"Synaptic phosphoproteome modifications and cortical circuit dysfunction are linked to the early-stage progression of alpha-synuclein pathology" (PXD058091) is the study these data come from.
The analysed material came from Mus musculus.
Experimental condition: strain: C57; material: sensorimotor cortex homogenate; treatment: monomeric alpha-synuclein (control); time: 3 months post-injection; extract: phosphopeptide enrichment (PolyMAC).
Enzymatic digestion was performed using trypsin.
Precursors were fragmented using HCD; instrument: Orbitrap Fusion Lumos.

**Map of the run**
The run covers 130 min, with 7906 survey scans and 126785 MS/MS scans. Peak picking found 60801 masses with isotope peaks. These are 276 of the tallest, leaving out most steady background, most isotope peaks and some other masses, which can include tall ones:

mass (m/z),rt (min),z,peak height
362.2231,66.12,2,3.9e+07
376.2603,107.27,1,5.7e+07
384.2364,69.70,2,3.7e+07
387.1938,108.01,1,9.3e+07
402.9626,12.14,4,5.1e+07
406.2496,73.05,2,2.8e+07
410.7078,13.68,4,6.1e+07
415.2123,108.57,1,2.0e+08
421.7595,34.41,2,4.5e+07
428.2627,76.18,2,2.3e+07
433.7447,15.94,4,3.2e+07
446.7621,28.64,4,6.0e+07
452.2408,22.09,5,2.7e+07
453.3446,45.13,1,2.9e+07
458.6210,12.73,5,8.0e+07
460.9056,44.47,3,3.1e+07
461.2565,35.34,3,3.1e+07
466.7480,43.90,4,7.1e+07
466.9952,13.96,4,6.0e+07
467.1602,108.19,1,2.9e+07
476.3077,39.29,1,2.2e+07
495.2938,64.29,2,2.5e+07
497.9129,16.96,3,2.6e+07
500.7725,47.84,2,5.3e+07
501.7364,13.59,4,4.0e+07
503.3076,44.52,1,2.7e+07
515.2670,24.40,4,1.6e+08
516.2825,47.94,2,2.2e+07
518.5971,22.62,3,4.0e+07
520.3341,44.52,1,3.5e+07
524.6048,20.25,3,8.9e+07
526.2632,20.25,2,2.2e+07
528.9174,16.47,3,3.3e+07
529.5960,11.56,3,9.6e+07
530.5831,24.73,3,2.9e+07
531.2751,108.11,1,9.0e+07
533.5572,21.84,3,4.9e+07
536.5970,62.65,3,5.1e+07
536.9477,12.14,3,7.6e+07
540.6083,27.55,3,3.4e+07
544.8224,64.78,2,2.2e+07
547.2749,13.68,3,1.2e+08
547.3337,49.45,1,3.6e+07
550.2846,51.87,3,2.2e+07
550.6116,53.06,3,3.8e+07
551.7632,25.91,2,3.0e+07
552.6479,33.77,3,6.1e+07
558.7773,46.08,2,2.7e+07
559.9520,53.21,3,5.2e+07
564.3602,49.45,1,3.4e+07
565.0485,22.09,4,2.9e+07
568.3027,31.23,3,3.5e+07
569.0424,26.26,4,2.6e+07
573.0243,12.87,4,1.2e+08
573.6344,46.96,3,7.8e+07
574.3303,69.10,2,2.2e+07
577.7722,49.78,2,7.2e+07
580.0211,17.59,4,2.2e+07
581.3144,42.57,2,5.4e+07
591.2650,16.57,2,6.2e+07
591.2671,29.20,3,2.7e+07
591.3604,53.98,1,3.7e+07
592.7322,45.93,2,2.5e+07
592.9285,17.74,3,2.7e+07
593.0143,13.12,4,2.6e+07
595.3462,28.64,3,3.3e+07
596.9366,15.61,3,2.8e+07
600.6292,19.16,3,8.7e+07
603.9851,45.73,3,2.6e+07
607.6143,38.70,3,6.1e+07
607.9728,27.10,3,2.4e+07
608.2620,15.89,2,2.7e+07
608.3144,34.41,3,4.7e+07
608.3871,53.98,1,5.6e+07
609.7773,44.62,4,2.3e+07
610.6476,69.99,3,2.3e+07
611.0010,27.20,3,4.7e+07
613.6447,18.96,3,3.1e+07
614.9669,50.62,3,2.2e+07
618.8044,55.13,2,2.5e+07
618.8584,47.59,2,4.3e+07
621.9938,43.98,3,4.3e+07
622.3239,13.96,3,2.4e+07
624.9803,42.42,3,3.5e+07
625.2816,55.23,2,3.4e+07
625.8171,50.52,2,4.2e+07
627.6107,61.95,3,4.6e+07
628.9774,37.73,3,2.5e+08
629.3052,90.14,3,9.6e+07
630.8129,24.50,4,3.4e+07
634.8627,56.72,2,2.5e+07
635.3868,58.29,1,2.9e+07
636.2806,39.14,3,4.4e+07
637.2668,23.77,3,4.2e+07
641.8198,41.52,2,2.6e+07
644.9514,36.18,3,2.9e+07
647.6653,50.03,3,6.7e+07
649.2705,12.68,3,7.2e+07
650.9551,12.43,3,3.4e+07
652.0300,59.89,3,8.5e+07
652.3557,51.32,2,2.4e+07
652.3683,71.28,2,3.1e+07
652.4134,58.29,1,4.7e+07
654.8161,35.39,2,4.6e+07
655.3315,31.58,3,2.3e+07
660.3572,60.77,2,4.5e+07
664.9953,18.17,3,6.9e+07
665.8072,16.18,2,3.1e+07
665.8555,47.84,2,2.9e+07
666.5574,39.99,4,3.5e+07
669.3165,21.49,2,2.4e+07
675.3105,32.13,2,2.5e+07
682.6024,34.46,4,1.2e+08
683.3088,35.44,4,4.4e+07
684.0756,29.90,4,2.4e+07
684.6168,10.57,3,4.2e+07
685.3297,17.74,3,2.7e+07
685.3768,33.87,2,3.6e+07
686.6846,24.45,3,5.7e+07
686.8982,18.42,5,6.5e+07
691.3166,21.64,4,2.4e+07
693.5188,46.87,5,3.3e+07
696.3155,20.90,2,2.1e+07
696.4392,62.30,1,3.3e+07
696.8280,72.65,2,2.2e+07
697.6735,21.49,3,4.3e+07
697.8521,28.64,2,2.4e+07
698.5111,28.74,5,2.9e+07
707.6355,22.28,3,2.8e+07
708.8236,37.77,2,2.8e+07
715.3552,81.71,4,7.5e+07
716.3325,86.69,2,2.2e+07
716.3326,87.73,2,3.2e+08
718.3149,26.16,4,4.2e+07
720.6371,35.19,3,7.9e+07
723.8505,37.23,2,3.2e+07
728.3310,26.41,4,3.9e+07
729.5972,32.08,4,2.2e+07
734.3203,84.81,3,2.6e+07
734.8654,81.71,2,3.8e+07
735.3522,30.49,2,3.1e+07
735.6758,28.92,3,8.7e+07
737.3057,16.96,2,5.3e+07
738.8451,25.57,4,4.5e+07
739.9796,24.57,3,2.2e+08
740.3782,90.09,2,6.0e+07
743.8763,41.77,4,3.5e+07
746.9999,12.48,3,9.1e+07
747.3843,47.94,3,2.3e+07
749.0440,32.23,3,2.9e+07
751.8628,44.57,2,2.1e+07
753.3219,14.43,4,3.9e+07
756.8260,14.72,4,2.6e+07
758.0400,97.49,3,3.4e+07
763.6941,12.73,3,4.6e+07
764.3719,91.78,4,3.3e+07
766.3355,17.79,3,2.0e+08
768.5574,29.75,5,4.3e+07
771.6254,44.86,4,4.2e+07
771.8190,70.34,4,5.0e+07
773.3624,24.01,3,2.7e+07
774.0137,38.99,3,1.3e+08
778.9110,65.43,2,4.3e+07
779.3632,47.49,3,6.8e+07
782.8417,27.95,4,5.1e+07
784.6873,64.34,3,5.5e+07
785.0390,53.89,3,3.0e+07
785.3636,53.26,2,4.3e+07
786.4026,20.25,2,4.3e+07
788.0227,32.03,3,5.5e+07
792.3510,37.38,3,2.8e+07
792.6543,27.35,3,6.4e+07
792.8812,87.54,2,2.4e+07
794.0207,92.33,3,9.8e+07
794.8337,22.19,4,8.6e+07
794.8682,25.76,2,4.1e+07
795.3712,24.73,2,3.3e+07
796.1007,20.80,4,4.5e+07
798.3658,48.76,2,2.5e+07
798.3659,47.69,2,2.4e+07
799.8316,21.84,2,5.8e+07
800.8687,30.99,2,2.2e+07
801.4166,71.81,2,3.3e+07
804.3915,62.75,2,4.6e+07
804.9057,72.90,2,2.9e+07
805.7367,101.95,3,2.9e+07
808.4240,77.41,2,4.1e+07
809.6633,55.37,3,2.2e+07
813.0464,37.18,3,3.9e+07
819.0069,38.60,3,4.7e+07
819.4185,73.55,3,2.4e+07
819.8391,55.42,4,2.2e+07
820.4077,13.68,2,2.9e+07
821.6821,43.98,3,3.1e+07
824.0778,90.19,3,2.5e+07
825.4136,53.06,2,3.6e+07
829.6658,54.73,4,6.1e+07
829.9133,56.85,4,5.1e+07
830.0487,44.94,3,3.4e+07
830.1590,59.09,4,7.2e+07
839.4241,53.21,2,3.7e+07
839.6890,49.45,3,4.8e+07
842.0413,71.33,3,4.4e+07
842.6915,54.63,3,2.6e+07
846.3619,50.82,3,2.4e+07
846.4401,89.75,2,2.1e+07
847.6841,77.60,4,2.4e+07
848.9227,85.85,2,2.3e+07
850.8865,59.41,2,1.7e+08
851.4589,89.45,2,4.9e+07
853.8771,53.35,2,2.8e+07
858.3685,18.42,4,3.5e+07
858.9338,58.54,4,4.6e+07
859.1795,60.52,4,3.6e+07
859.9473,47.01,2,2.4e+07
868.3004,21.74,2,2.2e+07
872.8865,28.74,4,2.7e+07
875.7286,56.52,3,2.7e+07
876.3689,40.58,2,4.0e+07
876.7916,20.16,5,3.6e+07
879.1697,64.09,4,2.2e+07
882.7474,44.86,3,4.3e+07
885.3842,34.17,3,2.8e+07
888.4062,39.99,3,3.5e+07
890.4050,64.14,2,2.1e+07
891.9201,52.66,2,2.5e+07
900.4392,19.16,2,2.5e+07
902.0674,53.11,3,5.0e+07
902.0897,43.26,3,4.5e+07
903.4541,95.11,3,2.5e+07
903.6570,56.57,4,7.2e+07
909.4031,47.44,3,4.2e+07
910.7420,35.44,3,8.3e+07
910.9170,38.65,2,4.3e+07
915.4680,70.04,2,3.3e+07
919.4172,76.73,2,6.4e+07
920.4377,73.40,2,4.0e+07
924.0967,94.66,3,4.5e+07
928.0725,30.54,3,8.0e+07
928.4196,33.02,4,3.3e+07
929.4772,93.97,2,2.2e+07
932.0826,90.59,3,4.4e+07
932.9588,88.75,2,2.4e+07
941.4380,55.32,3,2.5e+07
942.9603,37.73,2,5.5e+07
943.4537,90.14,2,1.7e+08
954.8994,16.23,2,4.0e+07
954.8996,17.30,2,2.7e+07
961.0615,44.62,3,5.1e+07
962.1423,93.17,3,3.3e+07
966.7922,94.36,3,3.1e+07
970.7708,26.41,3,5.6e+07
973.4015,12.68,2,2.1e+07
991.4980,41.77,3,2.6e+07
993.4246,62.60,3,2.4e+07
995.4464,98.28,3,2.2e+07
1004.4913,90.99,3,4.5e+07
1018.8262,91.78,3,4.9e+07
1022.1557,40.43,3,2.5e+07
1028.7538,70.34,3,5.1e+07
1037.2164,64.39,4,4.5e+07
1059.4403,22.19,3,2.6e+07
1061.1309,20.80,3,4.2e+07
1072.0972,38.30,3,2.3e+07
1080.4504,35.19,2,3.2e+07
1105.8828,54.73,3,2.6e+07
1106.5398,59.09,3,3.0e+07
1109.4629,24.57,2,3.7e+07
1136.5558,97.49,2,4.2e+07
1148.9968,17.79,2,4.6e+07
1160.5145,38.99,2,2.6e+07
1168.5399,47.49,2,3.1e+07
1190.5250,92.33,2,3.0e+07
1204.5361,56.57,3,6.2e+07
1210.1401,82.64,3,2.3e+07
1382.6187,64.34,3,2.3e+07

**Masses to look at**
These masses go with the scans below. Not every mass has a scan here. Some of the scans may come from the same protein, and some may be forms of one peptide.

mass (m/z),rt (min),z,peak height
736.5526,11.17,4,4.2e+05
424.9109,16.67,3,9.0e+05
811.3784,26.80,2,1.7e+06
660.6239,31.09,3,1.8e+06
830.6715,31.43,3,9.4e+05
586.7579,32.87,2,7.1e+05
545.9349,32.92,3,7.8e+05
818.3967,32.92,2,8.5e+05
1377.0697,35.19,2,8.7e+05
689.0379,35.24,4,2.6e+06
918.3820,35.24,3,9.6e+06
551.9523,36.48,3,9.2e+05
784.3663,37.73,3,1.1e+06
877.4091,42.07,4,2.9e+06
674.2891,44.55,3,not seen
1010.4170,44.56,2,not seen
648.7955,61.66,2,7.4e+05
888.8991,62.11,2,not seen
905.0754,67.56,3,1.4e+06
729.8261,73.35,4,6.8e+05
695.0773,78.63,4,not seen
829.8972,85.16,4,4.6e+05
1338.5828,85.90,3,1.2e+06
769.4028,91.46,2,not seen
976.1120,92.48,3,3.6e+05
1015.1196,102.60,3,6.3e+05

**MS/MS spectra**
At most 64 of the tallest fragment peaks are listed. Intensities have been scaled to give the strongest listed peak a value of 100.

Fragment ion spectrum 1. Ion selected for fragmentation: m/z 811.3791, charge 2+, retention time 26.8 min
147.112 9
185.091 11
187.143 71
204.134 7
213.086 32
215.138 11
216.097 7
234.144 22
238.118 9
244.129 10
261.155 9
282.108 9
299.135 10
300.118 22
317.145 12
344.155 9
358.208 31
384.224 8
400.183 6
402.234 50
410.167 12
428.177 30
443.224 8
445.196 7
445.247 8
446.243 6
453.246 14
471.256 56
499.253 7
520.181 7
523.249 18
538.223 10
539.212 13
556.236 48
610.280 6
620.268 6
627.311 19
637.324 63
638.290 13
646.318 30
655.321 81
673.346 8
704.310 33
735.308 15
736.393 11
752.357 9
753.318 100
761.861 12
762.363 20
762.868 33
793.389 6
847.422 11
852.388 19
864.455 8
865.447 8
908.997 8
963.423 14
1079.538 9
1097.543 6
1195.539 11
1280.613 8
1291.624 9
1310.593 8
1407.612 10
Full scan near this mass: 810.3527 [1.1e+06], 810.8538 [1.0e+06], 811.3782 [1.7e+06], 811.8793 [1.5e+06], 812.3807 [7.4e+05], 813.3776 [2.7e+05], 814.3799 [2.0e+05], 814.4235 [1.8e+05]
Suggested sequence: TLPDSQQVPSS[+79.9663]PASK [98%]
Protein: Regulator of G-protein signaling 12 (Rgs12, Q8CGE9)
Peak labels: y7 753.318; y13-H3PO4^2 655.321; a2 187.143; y5-H3PO4 471.256; y4 402.234; int. PDSQQ 556.236; y13^2 704.310; int. PD 213.086; int. PDSQ 428.177; y2 234.144; int. PDS 300.118; y8 852.388; y7-H2O 735.308; y9-NH3 963.423; int. QQVP 453.246; y11 1195.539; b2 215.138; int. PS 185.091; y13 1407.612; y1 147.112; b7-H2O 752.357; int. PDS-H2O 282.108; int. SQQ 344.155; y4-H2O 384.224; int. SQQV 443.224; int. SQ 216.097; int. PSS[+79.9663]PA 520.181

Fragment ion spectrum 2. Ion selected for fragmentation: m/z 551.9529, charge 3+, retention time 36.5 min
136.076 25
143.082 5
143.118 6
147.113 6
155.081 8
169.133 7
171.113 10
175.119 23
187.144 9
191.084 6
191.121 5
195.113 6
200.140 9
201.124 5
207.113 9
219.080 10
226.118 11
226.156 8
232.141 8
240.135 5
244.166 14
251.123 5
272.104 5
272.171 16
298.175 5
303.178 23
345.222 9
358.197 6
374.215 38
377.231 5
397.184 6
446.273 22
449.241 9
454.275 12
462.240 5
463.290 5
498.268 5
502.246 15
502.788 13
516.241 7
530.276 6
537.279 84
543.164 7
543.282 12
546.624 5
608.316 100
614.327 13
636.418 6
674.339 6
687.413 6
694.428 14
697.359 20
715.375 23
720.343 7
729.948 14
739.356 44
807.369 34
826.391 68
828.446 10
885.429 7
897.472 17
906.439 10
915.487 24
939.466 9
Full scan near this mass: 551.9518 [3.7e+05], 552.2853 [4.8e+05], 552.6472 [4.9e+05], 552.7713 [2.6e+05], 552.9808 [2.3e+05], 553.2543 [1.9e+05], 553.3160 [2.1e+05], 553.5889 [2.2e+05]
Suggested sequence: AKAGAGSATLSMAYAGAR [99%]
Protein: Malate dehydrogenase, mitochondrial (Mdh2, P08249)
Peak labels: y6 608.316; y5 537.279; y8 826.391; y7 739.356; y4 374.215; immonium Y 136.076; b11 915.487; b9 715.375; y1 175.119; y3 303.178; b9-H2O 697.359; b11-H2O 897.472; b8 614.327; int. SM 219.080; b11-H2O^2 449.241; y9 939.466; b2 200.140; int. SM-CO 191.084; int. LS 201.124

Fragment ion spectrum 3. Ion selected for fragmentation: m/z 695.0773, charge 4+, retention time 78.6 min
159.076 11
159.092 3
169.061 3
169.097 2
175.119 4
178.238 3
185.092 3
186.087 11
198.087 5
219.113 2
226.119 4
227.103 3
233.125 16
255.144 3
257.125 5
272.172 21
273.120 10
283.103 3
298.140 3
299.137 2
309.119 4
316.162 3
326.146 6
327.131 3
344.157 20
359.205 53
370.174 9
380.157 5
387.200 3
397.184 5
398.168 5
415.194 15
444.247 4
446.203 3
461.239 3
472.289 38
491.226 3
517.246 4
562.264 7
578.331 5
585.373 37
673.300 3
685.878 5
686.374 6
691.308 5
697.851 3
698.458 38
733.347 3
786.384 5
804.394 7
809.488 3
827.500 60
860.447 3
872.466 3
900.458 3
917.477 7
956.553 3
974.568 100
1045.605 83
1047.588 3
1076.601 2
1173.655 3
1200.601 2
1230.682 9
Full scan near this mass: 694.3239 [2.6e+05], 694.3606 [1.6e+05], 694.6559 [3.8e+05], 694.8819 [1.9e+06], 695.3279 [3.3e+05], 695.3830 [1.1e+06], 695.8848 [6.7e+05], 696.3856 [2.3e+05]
Suggested sequence: no confident match

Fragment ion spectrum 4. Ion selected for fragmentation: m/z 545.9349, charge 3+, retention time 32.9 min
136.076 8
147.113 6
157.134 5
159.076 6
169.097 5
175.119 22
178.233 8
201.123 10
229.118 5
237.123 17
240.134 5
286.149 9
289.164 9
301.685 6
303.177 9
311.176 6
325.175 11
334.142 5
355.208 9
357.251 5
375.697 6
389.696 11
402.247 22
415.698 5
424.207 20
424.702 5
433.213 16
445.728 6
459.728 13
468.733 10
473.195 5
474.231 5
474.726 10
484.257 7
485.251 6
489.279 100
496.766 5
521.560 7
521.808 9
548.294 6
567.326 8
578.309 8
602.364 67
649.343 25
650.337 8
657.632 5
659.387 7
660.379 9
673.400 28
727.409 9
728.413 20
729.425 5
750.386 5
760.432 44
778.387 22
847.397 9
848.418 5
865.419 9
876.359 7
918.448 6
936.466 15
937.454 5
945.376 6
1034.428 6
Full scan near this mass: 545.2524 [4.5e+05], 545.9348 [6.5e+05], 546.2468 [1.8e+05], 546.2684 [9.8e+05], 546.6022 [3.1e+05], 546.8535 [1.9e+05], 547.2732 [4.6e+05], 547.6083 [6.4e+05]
Suggested sequence: TPRPGS[+79.9663]AESALSVQR [85%]; alternatively T[+79.9663]PRPGSAESALSVQR [10%]
Too few site-determining ions to place the modification firmly.
Protein: Palmitoyltransferase ZDHHC8 (Zdhhc8, Q5Y5T5)
Peak labels for the first candidate: y4 489.279; y5 602.364; y7 760.432; y6 673.400; b7-H3PO4 649.343; y1 175.119; y3 402.247; b8-H3PO4 778.387; b9-H3PO4^2 433.213; b10-H3PO4 936.466; b7-H3PO4^2 325.175; b8-H3PO4^2 389.696; b10-H3PO4^2 468.733; int. LS 201.123; y2 303.177; b9-H3PO4 865.419; y2-NH3 286.149; b3 355.208; b6-H3PO4 578.309; b8 876.359; int. SA 159.076; b9-H2O 945.376; y5^2 301.685; b10 1034.428; b9-H2O^2 473.195

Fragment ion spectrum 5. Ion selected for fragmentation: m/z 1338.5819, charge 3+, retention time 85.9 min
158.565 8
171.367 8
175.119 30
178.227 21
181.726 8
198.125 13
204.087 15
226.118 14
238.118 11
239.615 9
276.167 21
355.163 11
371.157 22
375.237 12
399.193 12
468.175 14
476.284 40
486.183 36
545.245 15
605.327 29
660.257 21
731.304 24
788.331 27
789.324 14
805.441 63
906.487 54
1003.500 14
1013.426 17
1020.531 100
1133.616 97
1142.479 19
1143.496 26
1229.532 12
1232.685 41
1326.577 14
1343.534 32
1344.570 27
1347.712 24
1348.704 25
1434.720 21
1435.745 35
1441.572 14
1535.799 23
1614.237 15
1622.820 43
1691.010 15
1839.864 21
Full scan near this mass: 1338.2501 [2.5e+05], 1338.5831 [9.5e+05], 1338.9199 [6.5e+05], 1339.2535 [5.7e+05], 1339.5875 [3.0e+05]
Suggested sequence: KS[+79.9663]MSEDAGPQESNPSADDFTSESTSDVLNTSLETVTR as its M+1 isotope [65%]; alternatively KSMS[+79.9663]EDAGPQESNPSADDFTSESTSDVLNTSLETVTR as its M+1 isotope [30%]
Too few site-determining ions to place the modification firmly.
Protein: Late secretory pathway protein AVL9 homolog (Avl9, Q80U56)
Peak labels for the first candidate: y9 1020.531; y10 1133.616; y7 805.441; y8 906.487; y15 1622.820; y11 1232.685; y4 476.284; int. PSADD 486.183; y1 175.119; y5 605.327; b8-H3PO4 788.331; b7-H3PO4 731.304; y12 1347.712; y14 1535.799; int. PSAD 371.157; y2 276.167; b6-H3PO4 660.257; b11-H3PO4 1142.479; b10-H3PO4 1013.426; b5-H3PO4 545.245; y9-NH3 1003.500; int. PQ 226.118; b2-H3PO4 198.125; y3 375.237; int. PQE 355.163

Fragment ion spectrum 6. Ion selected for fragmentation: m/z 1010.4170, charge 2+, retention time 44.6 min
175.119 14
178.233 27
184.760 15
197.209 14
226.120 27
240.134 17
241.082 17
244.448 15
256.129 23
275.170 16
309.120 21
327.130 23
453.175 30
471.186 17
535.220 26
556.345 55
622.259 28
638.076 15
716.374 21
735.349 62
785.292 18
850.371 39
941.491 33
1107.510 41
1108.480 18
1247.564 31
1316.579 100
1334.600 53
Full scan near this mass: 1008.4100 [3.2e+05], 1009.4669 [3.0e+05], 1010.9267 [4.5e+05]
Suggested sequence: ESQGSVSS[+79.9663]AGSLDLSEAC[+57.0215]R [80%]; alternatively ESQGSVS[+79.9663]SAGSLDLSEAC[+57.0215]R [5%]
Too few site-determining ions to place the modification firmly.
Protein: Regulator of G-protein signaling 12 (Rgs12, Q8CGE9)
Peak labels for the first candidate: y6 735.349; y13-H3PO4 1334.600; y10 1107.510; y7 850.371; y12-H3PO4 1247.564; y5 622.259; y4 535.220; b3-H2O 327.130; b5-H2O 471.186; y1 175.119

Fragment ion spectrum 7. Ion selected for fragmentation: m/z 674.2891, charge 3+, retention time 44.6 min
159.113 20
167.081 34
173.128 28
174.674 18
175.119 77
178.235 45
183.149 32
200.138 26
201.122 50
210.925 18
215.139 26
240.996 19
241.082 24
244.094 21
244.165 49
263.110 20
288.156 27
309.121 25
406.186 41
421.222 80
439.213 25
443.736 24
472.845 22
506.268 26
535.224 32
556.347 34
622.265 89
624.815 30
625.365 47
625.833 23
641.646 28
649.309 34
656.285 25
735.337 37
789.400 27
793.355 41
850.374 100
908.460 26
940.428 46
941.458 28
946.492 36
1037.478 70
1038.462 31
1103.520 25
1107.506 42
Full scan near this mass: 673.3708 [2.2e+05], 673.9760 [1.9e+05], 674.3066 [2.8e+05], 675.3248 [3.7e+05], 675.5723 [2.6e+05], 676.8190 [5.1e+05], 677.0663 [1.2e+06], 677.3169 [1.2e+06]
Suggested sequence: ESQGS[+79.9663]VSSAGSLDLSEAC[+57.0215]R as its M+1 isotope [30%]; alternatively ES[+79.9663]QGSVSSAGSLDLSEAC[+57.0215]R as its M+1 isotope [25%]; alternatively ESQGSVS[+79.9663]SAGSLDLSEAC[+57.0215]R as its M+1 isotope [25%]; alternatively ESQGSVSS[+79.9663]AGSLDLSEAC[+57.0215]R as its M+1 isotope [10%]
Too few site-determining ions to place the modification firmly.
Protein: Regulator of G-protein signaling 12 (Rgs12, Q8CGE9)
Peak labels for the first candidate: y7 850.374; y5 622.265; y1 175.119; y10 1107.506; y3 406.186; y6 735.337; y4 535.224

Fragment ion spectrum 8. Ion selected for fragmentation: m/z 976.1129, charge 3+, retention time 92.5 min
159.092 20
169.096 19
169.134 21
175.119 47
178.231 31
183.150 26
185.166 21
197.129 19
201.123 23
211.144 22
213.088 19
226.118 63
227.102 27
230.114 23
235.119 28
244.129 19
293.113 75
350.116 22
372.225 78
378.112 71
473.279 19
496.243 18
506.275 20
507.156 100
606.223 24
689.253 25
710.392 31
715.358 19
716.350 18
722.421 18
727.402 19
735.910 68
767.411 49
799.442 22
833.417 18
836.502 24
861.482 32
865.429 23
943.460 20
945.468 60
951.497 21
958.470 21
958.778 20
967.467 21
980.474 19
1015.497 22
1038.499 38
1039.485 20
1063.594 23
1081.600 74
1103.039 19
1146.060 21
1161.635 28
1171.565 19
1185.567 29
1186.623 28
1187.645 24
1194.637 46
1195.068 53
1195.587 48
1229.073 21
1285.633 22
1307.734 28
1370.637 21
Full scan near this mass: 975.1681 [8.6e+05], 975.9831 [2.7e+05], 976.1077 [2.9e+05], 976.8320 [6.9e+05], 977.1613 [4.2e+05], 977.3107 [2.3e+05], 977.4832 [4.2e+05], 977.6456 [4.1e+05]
Suggested sequence: DKQSPS[+79.9663]QAN[+0.9840]GC[+57.0215]SDQRPIDILEMLSR [80%]; alternatively other [20%]
Protein: mRNA-decapping enzyme 1A (Dcp1a, Q91YD3), if the peptide is right
Peak labels: y12^2 735.910; b2-H2O 226.118; y16^2 945.468; y1 175.119; y18^2 1038.499; y7 861.482; y21-H3PO4^2 1185.567; b2-NH3 227.102; b4^2 230.114; y22-H3PO4^2 1229.073; parent-H3PO4^3 943.460; y4 506.275; b2 244.129; y12-NH3^2 727.402

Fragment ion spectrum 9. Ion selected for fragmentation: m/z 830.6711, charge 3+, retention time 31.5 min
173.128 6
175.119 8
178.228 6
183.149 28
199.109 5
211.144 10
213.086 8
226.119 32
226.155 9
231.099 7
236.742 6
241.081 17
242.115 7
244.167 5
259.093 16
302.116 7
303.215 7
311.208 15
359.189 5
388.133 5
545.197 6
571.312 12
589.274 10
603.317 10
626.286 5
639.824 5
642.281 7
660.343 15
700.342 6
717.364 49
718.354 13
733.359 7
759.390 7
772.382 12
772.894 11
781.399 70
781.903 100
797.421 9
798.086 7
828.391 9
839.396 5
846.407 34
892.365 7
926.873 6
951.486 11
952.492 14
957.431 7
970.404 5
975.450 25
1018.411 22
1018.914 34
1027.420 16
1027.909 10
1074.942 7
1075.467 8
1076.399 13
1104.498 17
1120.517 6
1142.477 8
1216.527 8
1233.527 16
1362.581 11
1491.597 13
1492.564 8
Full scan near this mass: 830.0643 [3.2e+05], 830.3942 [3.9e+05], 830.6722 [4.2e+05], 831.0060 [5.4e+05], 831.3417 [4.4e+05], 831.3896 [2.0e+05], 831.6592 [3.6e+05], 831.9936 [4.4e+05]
Suggested sequence: AGPLGGSS[+79.9663]YEEEEEEEGGGGGERK [85%]; alternatively AGPLGGS[+79.9663]SYEEEEEEEGGGGGERK [15%]
Too few site-determining ions to place the modification firmly.
Protein: Nectin-1 (Nectin1, Q9JKF6)
Peak labels for the first candidate: y8 717.364; y9 846.407; b3 226.119; y10 975.450; y11 1104.498; y20-H3PO4^2 1027.420; y12 1233.527; y7 660.343; y20^2 1076.399; y13 1362.581; y6 603.317; y9-H2O 828.391; y16^2 892.365; y10-H2O 957.431; y2 303.215; y17-H3PO4^2 926.873; y8-NH3 700.342; y8^2 359.189; y18-H3PO4^2 970.404; int. EEE 388.133

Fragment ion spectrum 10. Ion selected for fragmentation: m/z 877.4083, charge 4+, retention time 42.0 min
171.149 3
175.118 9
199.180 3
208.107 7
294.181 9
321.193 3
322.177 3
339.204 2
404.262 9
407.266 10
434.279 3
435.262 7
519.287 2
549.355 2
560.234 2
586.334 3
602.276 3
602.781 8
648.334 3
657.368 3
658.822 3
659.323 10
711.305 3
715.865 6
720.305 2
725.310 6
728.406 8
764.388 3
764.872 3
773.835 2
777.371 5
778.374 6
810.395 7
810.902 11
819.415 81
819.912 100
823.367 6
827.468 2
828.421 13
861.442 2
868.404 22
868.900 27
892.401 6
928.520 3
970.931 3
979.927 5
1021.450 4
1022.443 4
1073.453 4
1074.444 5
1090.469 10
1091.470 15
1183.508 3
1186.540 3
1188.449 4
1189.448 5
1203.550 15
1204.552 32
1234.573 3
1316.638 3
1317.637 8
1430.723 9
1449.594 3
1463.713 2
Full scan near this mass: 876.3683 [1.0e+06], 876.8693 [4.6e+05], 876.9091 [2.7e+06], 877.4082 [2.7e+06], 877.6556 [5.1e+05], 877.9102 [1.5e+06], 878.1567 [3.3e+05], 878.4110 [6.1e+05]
Suggested sequence: SRPPEQDGSGGDHEPVPSEPGS[+79.9663]PTTTVAATAAAPR [80%]; alternatively SRPPEQDGSGGDHEPVPS[+79.9663]EPGSPTTTVAATAAAPR [5%]; alternatively other [15%]
Too few site-determining ions to place the modification firmly.
Protein: Family with sequence similarity 8, member A1 (Fam8a1, Q3URQ4)
Peak labels for the first candidate: b22-H3PO4^2 1091.470; y1 175.118; y8 728.406; b16^2 823.367; b14^2 725.310; b19^2 979.927; b12 1183.508; y7 657.368; b14 1449.594; y6 586.334; b19-H2O^2 970.931; y10 928.520; y9 827.468; b15^2 773.835

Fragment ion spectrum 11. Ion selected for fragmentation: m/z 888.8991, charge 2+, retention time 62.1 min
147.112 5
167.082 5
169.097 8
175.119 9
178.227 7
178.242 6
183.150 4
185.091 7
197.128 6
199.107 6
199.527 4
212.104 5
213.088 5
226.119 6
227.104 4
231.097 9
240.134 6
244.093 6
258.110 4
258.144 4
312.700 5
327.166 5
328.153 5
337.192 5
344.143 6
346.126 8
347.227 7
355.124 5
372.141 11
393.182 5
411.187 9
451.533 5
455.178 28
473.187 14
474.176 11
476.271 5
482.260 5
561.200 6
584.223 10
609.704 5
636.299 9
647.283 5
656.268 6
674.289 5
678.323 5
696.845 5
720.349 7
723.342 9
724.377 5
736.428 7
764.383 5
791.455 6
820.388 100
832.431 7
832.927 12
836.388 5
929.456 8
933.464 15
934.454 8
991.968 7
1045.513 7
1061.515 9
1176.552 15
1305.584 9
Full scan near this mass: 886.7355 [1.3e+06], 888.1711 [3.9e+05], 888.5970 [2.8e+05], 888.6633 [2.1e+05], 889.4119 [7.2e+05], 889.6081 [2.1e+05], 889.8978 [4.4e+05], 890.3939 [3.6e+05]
Suggested sequence: no peptide assigned

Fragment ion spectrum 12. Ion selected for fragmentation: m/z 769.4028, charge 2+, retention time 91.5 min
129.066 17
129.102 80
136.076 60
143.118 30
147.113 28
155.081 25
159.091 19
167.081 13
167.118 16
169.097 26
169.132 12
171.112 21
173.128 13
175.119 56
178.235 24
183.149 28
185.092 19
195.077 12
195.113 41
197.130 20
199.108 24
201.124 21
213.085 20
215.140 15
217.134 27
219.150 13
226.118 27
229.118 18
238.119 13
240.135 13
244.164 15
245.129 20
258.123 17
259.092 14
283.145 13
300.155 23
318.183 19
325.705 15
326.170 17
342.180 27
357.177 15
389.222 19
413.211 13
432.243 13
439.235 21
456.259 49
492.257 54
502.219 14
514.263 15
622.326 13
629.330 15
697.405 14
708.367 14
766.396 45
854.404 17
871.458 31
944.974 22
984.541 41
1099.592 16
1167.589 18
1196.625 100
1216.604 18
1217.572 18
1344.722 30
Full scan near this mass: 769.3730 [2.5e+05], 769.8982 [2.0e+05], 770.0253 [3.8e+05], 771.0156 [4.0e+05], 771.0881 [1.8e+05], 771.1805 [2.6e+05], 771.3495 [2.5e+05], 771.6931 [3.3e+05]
Suggested sequence: PPFPDLSSQLPPSR [99%]
Protein: Syntaxin-binding protein 5-like (Stxbp5l, Q5DQR4)
Peak labels: y11 1196.625; y1 175.119; y4 456.259; y9 984.541; b2 195.113; y8 871.458; b3 342.180; b4 439.235; y2-NH3 245.129; int. PDL 326.170; y10 1099.592; a2 167.118; y6 697.405

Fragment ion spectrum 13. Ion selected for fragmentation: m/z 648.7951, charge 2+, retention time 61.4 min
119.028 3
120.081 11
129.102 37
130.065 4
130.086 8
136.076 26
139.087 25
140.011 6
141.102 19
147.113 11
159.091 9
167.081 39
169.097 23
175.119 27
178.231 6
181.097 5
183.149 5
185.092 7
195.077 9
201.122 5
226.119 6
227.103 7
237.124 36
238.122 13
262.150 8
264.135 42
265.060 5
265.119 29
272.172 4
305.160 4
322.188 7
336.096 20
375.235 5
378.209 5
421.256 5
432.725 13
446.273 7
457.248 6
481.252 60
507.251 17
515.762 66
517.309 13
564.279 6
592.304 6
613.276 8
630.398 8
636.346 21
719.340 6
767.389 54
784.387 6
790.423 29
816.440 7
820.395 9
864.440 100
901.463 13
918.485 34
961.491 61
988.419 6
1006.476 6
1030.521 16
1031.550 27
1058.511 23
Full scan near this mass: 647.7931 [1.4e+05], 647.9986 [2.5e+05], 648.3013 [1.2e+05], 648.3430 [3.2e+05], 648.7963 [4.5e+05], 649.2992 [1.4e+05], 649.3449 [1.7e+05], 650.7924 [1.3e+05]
Suggested sequence: APS[+79.9663]PPMSQVFR [99%]
Protein: Eukaryotic translation initiation factor 4E transporter (Eif4enif1, Q9EST3)
Peak labels: y7 864.440; y9-H3PO4^2 515.762; y8 961.491; y8^2 481.252; y6 767.389; y1 175.119; b2 169.097; y5 636.346; b3 336.096; a2 141.102; y9-H3PO4 1030.521; b3-H3PO4 238.122; y7^2 432.725; immonium F 120.081; y10^2 613.276; y2 322.188; y3 421.256; int. PS[+79.9663] 265.060; y2-NH3 305.160
Likely interfering peptide: TYIQC[+57.0215]IAAISR, 2+, precursor 648.34. Ions: y2 262.150; b2 265.119; y3 375.235; y4 446.273; y5 517.309; y6 630.398; y7 790.423; y8 918.485

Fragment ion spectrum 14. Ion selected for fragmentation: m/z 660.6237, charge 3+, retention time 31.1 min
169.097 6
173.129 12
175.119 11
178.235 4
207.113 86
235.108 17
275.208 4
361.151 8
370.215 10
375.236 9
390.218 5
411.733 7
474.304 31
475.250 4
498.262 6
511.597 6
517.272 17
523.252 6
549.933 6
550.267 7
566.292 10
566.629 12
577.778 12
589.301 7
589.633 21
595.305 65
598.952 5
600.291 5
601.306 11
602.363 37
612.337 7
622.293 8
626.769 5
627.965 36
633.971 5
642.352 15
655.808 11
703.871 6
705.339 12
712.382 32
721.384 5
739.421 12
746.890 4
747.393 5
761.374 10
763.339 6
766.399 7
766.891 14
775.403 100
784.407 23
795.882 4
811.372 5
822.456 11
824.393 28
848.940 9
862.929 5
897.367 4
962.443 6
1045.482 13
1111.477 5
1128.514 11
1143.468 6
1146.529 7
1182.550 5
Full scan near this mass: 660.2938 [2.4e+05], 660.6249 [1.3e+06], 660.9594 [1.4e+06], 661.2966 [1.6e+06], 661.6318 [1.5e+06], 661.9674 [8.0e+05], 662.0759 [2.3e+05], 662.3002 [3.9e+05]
Suggested sequence: SFGS[+79.9663]PNRAYT[+79.9663]HQVVTR [99%]
Protein: Cyclin-dependent kinase 7 (Cdk7, Q03147)
Peak labels: a2 207.113; y5 602.363; parent-H3PO4^3 627.965; y12-H3PO4^2 712.382; y4 474.304; y14-H3PO4^2 824.393; b2 235.108; y6 739.421; y9^2 577.778; y1 175.119; y7-H3PO4 822.456; y6^2 370.215; y12^2 761.374; y3 375.236; b4-H3PO4 361.151; y7-H3PO4^2 411.733; b9-H3PO4 962.443; b10-H3PO4 1143.468; b8 897.367; y13-H3PO4^2 795.882

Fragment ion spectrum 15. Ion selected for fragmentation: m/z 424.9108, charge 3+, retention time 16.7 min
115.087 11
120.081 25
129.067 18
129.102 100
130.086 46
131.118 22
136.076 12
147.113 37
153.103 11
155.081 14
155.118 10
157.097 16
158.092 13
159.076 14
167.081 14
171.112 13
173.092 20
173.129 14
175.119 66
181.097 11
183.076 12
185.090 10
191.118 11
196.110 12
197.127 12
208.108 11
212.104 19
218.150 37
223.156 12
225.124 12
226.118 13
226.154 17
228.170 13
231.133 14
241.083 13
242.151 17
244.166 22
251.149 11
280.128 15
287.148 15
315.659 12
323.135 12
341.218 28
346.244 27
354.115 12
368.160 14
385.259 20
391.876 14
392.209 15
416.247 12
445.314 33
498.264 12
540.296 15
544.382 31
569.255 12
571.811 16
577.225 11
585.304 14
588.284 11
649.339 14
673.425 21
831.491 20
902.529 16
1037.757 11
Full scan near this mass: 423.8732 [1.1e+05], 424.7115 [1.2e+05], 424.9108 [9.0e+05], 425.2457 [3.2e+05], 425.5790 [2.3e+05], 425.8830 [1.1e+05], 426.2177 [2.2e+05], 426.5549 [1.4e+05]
Suggested sequence: IQEAGTEVVKAK [99%]
Protein: Malate dehydrogenase, mitochondrial (Mdh2, P08249)
Peak labels: y1-H2O 129.102; y1-NH3 130.086; y1 147.113; y2 218.150; y4 445.314; y5 544.382; y3 346.244; y6 673.425; y8 831.491; b2 242.151; y9 902.529; y11-NH3^2 571.811; y8^2 416.247; b2-NH3 225.124

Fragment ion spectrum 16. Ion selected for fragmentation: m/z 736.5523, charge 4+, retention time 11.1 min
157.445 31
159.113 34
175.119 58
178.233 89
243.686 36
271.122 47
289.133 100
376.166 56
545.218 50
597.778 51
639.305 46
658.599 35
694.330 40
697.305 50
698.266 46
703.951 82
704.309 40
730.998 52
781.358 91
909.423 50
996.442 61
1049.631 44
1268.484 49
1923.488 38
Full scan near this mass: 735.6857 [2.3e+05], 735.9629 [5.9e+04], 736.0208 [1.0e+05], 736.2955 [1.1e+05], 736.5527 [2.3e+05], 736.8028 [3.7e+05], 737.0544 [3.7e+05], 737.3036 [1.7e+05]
Suggested sequence: C[+57.0215]KSPT[+79.9663]SDHVN[+0.9840]GHC[+57.0215]TSPTSQSC[+57.0215]SSGKR [65%]; alternatively C[+57.0215]KSPTSDHVNGHC[+57.0215]TS[+79.9663]PTSQSC[+57.0215]SSGKR as its M+1 isotope [10%]; alternatively C[+57.0215]KSPTS[+79.9663]DHVNGHC[+57.0215]TSPTSQSC[+57.0215]SSGKR as its M+1 isotope [5%]; alternatively other [20%]
Protein: Syntaxin-binding protein 5-like (Stxbp5l, Q5DQR4)
Peak labels for the first candidate: b2 289.133; y7 781.358; y9 996.442; y1 175.119; b3 376.166; y11^2 597.778; y8 909.423; b2-H2O 271.122; y6 694.330

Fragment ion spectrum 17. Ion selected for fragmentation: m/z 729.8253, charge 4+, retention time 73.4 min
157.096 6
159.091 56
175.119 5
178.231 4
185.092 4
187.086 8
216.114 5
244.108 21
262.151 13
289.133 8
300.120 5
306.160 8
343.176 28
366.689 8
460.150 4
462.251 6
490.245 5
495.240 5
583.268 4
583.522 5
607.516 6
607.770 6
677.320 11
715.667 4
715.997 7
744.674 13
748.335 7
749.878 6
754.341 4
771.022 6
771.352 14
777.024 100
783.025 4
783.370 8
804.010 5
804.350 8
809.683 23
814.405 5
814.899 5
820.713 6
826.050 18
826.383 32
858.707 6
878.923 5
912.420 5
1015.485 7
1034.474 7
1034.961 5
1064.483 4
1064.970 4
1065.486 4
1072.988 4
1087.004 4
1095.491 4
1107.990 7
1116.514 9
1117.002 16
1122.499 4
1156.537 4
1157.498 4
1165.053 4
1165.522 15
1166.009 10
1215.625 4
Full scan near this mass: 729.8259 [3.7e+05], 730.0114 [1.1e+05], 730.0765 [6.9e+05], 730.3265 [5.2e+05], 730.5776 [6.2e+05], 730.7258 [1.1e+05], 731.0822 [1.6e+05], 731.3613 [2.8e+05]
Suggested sequence: VGWFPSDC[+57.0215]LEEVANRS[+79.9663]QEGRQESR [98%]
Protein: SH3 and multiple ankyrin repeat domains protein 1 (Shank1, D3YZU1)
Peak labels: immonium W 159.091; b3 343.176; y20^3 809.683; b7-H2O 771.352; y2 262.151; y19-H3PO4^2 1116.514; y6^2 366.689; y17-H3PO4^2 1015.485; a4 462.251; y13-H3PO4^2 749.878; y21^3 858.707; b2 157.096; b4 490.245; int. PSD 300.120; y15-H3PO4^2 878.923; y1 175.119; y8^2 495.240; y14-H3PO4^2 814.405; y18-H3PO4^2 1072.988; int. PSDC[+57.0215] 460.150

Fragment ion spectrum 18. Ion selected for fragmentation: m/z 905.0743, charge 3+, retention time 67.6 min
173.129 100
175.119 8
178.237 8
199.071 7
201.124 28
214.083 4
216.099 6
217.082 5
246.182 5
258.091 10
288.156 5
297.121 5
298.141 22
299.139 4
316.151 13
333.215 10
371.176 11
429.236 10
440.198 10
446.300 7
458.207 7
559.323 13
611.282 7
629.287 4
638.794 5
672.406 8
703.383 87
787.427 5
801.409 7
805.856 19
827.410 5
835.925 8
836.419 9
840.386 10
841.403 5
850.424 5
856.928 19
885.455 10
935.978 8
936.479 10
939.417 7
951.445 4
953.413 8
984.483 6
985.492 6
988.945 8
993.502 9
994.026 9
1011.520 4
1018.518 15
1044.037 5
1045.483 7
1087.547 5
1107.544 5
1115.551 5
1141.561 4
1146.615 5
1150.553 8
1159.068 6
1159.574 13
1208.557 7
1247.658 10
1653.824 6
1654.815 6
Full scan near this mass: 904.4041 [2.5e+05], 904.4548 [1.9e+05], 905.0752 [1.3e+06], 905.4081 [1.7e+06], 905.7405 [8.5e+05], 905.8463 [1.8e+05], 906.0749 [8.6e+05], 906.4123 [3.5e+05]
Suggested sequence: SLSGS[+79.9663]TNTVSS[+79.9663]EGVTKDSIPC[+57.0215]LSVK [20%]; alternatively SLSGSTNTVS[+79.9663]S[+79.9663]EGVTKDSIPC[+57.0215]LSVK [20%]; alternatively SLSGST[+79.9663]NTVSS[+79.9663]EGVTKDSIPC[+57.0215]LSVK [10%]; alternatively SLSGSTNT[+79.9663]VSS[+79.9663]EGVTKDSIPC[+57.0215]LSVK [10%]; alternatively other [40%]
Too few site-determining ions to place the modification firmly.
Protein: Syntaxin-binding protein 5-like (Stxbp5l, Q5DQR4), if the peptide is right
Peak labels for the first candidate: a2 173.129; y6 703.383; b2 201.124; int. DSI-H2O 298.141; y9 1018.518; int. DSI 316.151; int. IPC[+57.0215] 371.176; y3 333.215; y11 1247.658; int. PC[+57.0215] 258.091; y4 446.300; int. SIPC[+57.0215] 458.207; y15-H3PO4^2 801.409; int. TN 216.099; y10 1146.615; y15-H2O^2 841.403; b3 288.156; y2 246.182; b7-H3PO4 629.287

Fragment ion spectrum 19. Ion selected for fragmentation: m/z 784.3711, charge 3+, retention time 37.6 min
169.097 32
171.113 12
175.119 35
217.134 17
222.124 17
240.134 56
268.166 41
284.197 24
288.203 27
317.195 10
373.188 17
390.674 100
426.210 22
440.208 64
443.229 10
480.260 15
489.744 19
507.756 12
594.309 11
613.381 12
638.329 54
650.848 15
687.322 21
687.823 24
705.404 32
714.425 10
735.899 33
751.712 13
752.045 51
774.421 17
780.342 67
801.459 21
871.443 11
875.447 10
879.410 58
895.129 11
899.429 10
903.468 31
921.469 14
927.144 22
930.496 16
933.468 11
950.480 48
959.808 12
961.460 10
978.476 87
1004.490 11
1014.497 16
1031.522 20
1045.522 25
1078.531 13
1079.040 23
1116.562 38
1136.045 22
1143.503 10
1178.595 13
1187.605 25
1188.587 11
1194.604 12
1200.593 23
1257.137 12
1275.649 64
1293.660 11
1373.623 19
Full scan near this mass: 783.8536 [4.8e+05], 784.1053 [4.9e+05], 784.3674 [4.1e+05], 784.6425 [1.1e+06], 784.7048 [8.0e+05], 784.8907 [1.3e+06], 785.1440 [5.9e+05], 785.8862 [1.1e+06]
Suggested sequence: NHREQDVVPFQES[+79.9663]PKYAAR [99%]
Protein: SH3 and multiple ankyrin repeat domains protein 1 (Shank1, D3YZU1)
Peak labels: b6^2 390.674; b8 978.476; b6 780.342; b7^2 440.208; y11-H3PO4 1275.649; b7 879.410; y11-H3PO4^2 638.329; a8 950.480; y1 175.119; y6 705.404; y8-H3PO4 903.468; y11^2 M+1 687.823; y11^2 687.322; y9-H3PO4 1031.522; b8^2 489.744; y11 1373.623; int. PFQ 373.188; y7-H3PO4 774.421; y4 480.260; y10-H3PO4 1178.595; parent-H3PO4^3 751.712; b17-H3PO4^2 1004.490; y15-NH3^2 899.429; y3 317.195; b8-NH3 961.460

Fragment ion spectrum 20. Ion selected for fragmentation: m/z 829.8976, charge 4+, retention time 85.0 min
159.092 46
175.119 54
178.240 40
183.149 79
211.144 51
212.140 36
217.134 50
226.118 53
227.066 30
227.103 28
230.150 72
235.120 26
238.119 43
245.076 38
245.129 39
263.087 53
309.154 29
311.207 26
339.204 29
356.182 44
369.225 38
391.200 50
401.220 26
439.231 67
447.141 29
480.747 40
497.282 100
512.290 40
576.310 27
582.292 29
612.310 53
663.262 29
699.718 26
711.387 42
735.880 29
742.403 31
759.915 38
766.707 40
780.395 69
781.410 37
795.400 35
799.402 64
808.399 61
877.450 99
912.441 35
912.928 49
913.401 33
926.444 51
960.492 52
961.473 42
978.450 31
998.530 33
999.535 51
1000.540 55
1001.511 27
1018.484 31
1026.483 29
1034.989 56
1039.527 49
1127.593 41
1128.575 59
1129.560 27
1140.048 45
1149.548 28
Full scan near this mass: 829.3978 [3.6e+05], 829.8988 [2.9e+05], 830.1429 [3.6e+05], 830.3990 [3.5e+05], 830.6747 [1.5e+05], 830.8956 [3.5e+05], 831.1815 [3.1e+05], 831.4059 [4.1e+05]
Suggested sequence: no confident match

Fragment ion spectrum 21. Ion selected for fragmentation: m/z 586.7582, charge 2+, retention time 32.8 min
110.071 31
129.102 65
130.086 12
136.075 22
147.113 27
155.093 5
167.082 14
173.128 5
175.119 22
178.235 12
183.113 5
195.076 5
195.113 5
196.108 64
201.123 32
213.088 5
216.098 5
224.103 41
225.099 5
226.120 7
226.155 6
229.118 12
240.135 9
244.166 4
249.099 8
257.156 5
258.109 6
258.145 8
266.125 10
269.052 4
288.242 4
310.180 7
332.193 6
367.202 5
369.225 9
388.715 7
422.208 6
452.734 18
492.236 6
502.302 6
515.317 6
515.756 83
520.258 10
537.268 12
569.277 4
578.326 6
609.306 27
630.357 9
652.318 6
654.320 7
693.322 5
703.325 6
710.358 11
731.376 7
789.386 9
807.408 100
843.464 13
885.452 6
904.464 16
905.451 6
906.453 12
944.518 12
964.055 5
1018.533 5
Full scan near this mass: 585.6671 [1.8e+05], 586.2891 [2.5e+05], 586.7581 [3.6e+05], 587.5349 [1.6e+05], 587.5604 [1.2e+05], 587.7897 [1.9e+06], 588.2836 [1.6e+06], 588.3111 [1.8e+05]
Suggested sequence: TS[+79.9663]PPTPAMYK [80%]; alternatively T[+79.9663]SPPTPAMYK [15%]
Too few site-determining ions to place the modification firmly.
Protein: Palmitoyltransferase ZDHHC8 (Zdhhc8, Q5Y5T5)
Peak labels for the first candidate: y7 807.408; y1-H2O 129.102; y1 147.113; y5 609.306; immonium Y 136.075; y8^2 452.734; y8 904.464; y1-NH3 130.086; y6 710.358; y7-H2O 789.386; y2 310.180; y6-NH3 693.322; b2 269.052

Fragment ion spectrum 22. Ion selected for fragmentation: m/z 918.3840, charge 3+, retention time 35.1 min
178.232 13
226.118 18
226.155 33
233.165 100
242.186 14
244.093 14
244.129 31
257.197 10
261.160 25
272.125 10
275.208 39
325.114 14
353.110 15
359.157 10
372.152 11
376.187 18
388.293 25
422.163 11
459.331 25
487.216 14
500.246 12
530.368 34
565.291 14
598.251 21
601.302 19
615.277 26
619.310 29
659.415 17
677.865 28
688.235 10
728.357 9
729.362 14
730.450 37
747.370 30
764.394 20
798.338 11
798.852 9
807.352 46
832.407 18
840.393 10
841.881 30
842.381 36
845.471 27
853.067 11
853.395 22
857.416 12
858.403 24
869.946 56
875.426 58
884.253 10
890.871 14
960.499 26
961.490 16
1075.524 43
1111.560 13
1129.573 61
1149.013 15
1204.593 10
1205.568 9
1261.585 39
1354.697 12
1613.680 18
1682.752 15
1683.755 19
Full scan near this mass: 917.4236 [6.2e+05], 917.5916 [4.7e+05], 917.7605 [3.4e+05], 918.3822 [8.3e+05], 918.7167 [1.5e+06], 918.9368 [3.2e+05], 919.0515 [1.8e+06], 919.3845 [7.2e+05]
Suggested sequence: FIDKDQQPS[+79.9663]GS[+79.9663]EGEDDDAEAALKK [99%]
Protein: THUMP domain-containing protein 1 (Thumpd1, Q99J36)
Peak labels: a2 233.165; b7 875.426; y10 1075.524; y12 1261.585; y2 275.208; y7 730.450; y5 530.368; b4-NH3^2 244.129; b6 747.370; b5 619.310; y8 845.471; y9 960.499; b2 261.160; y4 459.331; y3 388.293; b7-NH3 858.403; b5-H2O 601.302; b3 376.187; int. QP 226.118; y6 659.415; b6-H2O 729.362; y17-H3PO4^2 890.871; int. LK 242.186; int. DKDQ 487.216; int. DQ 244.093; b7-H2O 857.416; int. KDQQ 500.246; int. DQQ 372.152; int. DKD 359.157; y2-H2O 257.197; int. AEA 272.125

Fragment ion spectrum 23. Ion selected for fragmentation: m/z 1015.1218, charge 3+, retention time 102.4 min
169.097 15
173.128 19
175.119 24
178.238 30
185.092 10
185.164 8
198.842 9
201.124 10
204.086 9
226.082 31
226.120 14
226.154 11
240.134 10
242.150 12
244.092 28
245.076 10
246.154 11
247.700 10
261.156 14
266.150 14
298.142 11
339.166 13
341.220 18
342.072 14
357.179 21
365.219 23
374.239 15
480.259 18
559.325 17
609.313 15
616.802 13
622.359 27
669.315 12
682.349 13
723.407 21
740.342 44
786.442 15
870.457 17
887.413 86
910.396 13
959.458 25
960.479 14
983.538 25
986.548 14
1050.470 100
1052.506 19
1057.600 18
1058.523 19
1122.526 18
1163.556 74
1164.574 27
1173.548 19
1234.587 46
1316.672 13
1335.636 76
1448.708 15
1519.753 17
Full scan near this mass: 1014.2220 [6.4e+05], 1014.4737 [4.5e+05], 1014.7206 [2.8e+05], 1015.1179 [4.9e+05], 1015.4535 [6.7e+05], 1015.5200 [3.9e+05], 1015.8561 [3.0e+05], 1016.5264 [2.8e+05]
Suggested sequence: SSS[+79.9663]ISSIDKDS[+79.9663]KEAITALYFMESFAR [10%]; alternatively SSS[+79.9663]ISS[+79.9663]IDKDSKEAITALYFMESFAR [10%]; alternatively SSSISS[+79.9663]IDKDS[+79.9663]KEAITALYFMESFAR [10%]; alternatively S[+79.9663]SSISSIDKDS[+79.9663]KEAITALYFMESFAR [10%]; alternatively other [60%]
Too few site-determining ions to place the modification firmly.
Protein: Syntaxin-binding protein 5-like (Stxbp5l, Q5DQR4), if the peptide is right
Peak labels for the first candidate: y8 1050.470; y7 887.413; y11 1335.636; y9 1163.556; y10 1234.587; y6 740.342; b3-H3PO4 244.092; y1 175.119; b4-H3PO4 357.179; int. IS-CO 173.128; y4 480.259; y13 1519.753; y12 1448.708; b3 342.072; y2 246.154; int. IS 201.124

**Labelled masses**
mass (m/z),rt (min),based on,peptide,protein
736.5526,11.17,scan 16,C[+57.0215]KSPT[+79.9663]SDHVN[+0.9840]GHC[+57.0215]TSPTSQSC[+57.0215]SSGKR (modification uncertain),Stxbp5l
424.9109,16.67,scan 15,IQEAGTEVVKAK,Mdh2
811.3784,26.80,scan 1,TLPDSQQVPSS[+79.9663]PASK,Rgs12
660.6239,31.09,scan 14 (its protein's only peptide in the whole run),SFGS[+79.9663]PNRAYT[+79.9663]HQVVTR,Cdk7 (rests on one peptide)
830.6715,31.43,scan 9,AGPLGGSS[+79.9663]YEEEEEEEGGGGGERK (site uncertain),Nectin1
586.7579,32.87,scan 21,TS[+79.9663]PPTPAMYK (site uncertain),Zdhhc8
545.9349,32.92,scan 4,TPRPGS[+79.9663]AESALSVQR (site uncertain),Zdhhc8
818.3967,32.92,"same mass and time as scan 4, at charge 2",TPRPGS[+79.9663]AESALSVQR (site uncertain),Zdhhc8
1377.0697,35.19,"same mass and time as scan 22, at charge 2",FIDKDQQPS[+79.9663]GS[+79.9663]EGEDDDAEAALKK,Thumpd1
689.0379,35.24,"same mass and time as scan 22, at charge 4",FIDKDQQPS[+79.9663]GS[+79.9663]EGEDDDAEAALKK,Thumpd1
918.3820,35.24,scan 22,FIDKDQQPS[+79.9663]GS[+79.9663]EGEDDDAEAALKK,Thumpd1
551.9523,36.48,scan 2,AKAGAGSATLSMAYAGAR,Mdh2
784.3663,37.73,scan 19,NHREQDVVPFQES[+79.9663]PKYAAR,Shank1
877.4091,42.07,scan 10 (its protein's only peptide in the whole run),SRPPEQDGSGGDHEPVPSEPGS[+79.9663]PTTTVAATAAAPR (site uncertain),Fam8a1 (rests on one peptide)
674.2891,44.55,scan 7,ESQGS[+79.9663]VSSAGSLDLSEAC[+57.0215]R as its M+1 isotope (site uncertain),Rgs12
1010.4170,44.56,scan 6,ESQGSVSS[+79.9663]AGSLDLSEAC[+57.0215]R (site uncertain),Rgs12
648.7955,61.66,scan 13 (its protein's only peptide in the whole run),APS[+79.9663]PPMSQVFR,Eif4enif1 (rests on one peptide)
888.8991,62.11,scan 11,not assigned,-
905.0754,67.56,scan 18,SLSGS[+79.9663]TNTVSS[+79.9663]EGVTKDSIPC[+57.0215]LSVK (only a guess),"Stxbp5l, if the peptide is right"
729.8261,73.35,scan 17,VGWFPSDC[+57.0215]LEEVANRS[+79.9663]QEGRQESR,Shank1
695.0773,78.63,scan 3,not assigned,-
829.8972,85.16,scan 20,not assigned,-
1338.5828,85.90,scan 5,KS[+79.9663]MSEDAGPQESNPSADDFTSESTSDVLNTSLETVTR as its M+1 isotope (site uncertain),Avl9
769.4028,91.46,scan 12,PPFPDLSSQLPPSR,Stxbp5l
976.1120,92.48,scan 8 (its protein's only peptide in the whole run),DKQSPS[+79.9663]QAN[+0.9840]GC[+57.0215]SDQRPIDILEMLSR (uncertain),"Dcp1a, if the peptide is right (rests on one peptide)"
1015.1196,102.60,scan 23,SSS[+79.9663]ISSIDKDS[+79.9663]KEAITALYFMESFAR (only a guess),"Stxbp5l, if the peptide is right"

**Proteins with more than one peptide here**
- Scans 1, 6 and 7: 2 peptides of Regulator of G-protein signaling 12 (Rgs12, Q8CGE9). These scans cover residues 840-854 and 933-951 of its 1381 residues.
- Scans 2 and 15: 2 peptides of Malate dehydrogenase, mitochondrial (Mdh2, P08249). These scans cover residues 230-257 of its 338 residues.
- Scans 4 and 21: 2 peptides of Palmitoyltransferase ZDHHC8 (Zdhhc8, Q5Y5T5). These scans cover residues 330-354 of its 762 residues.
- Scans 12 and 16: 2 peptides of Syntaxin-binding protein 5-like (Stxbp5l, Q5DQR4). These scans cover residues 574-587 and 743-768 of its 1185 residues. Scans 18 and 23 may belong here too.
- Scans 17 and 19: 2 peptides of SH3 and multiple ankyrin repeat domains protein 1 (Shank1, D3YZU1). These scans cover residues 401-419 and 600-623 of its 2167 residues.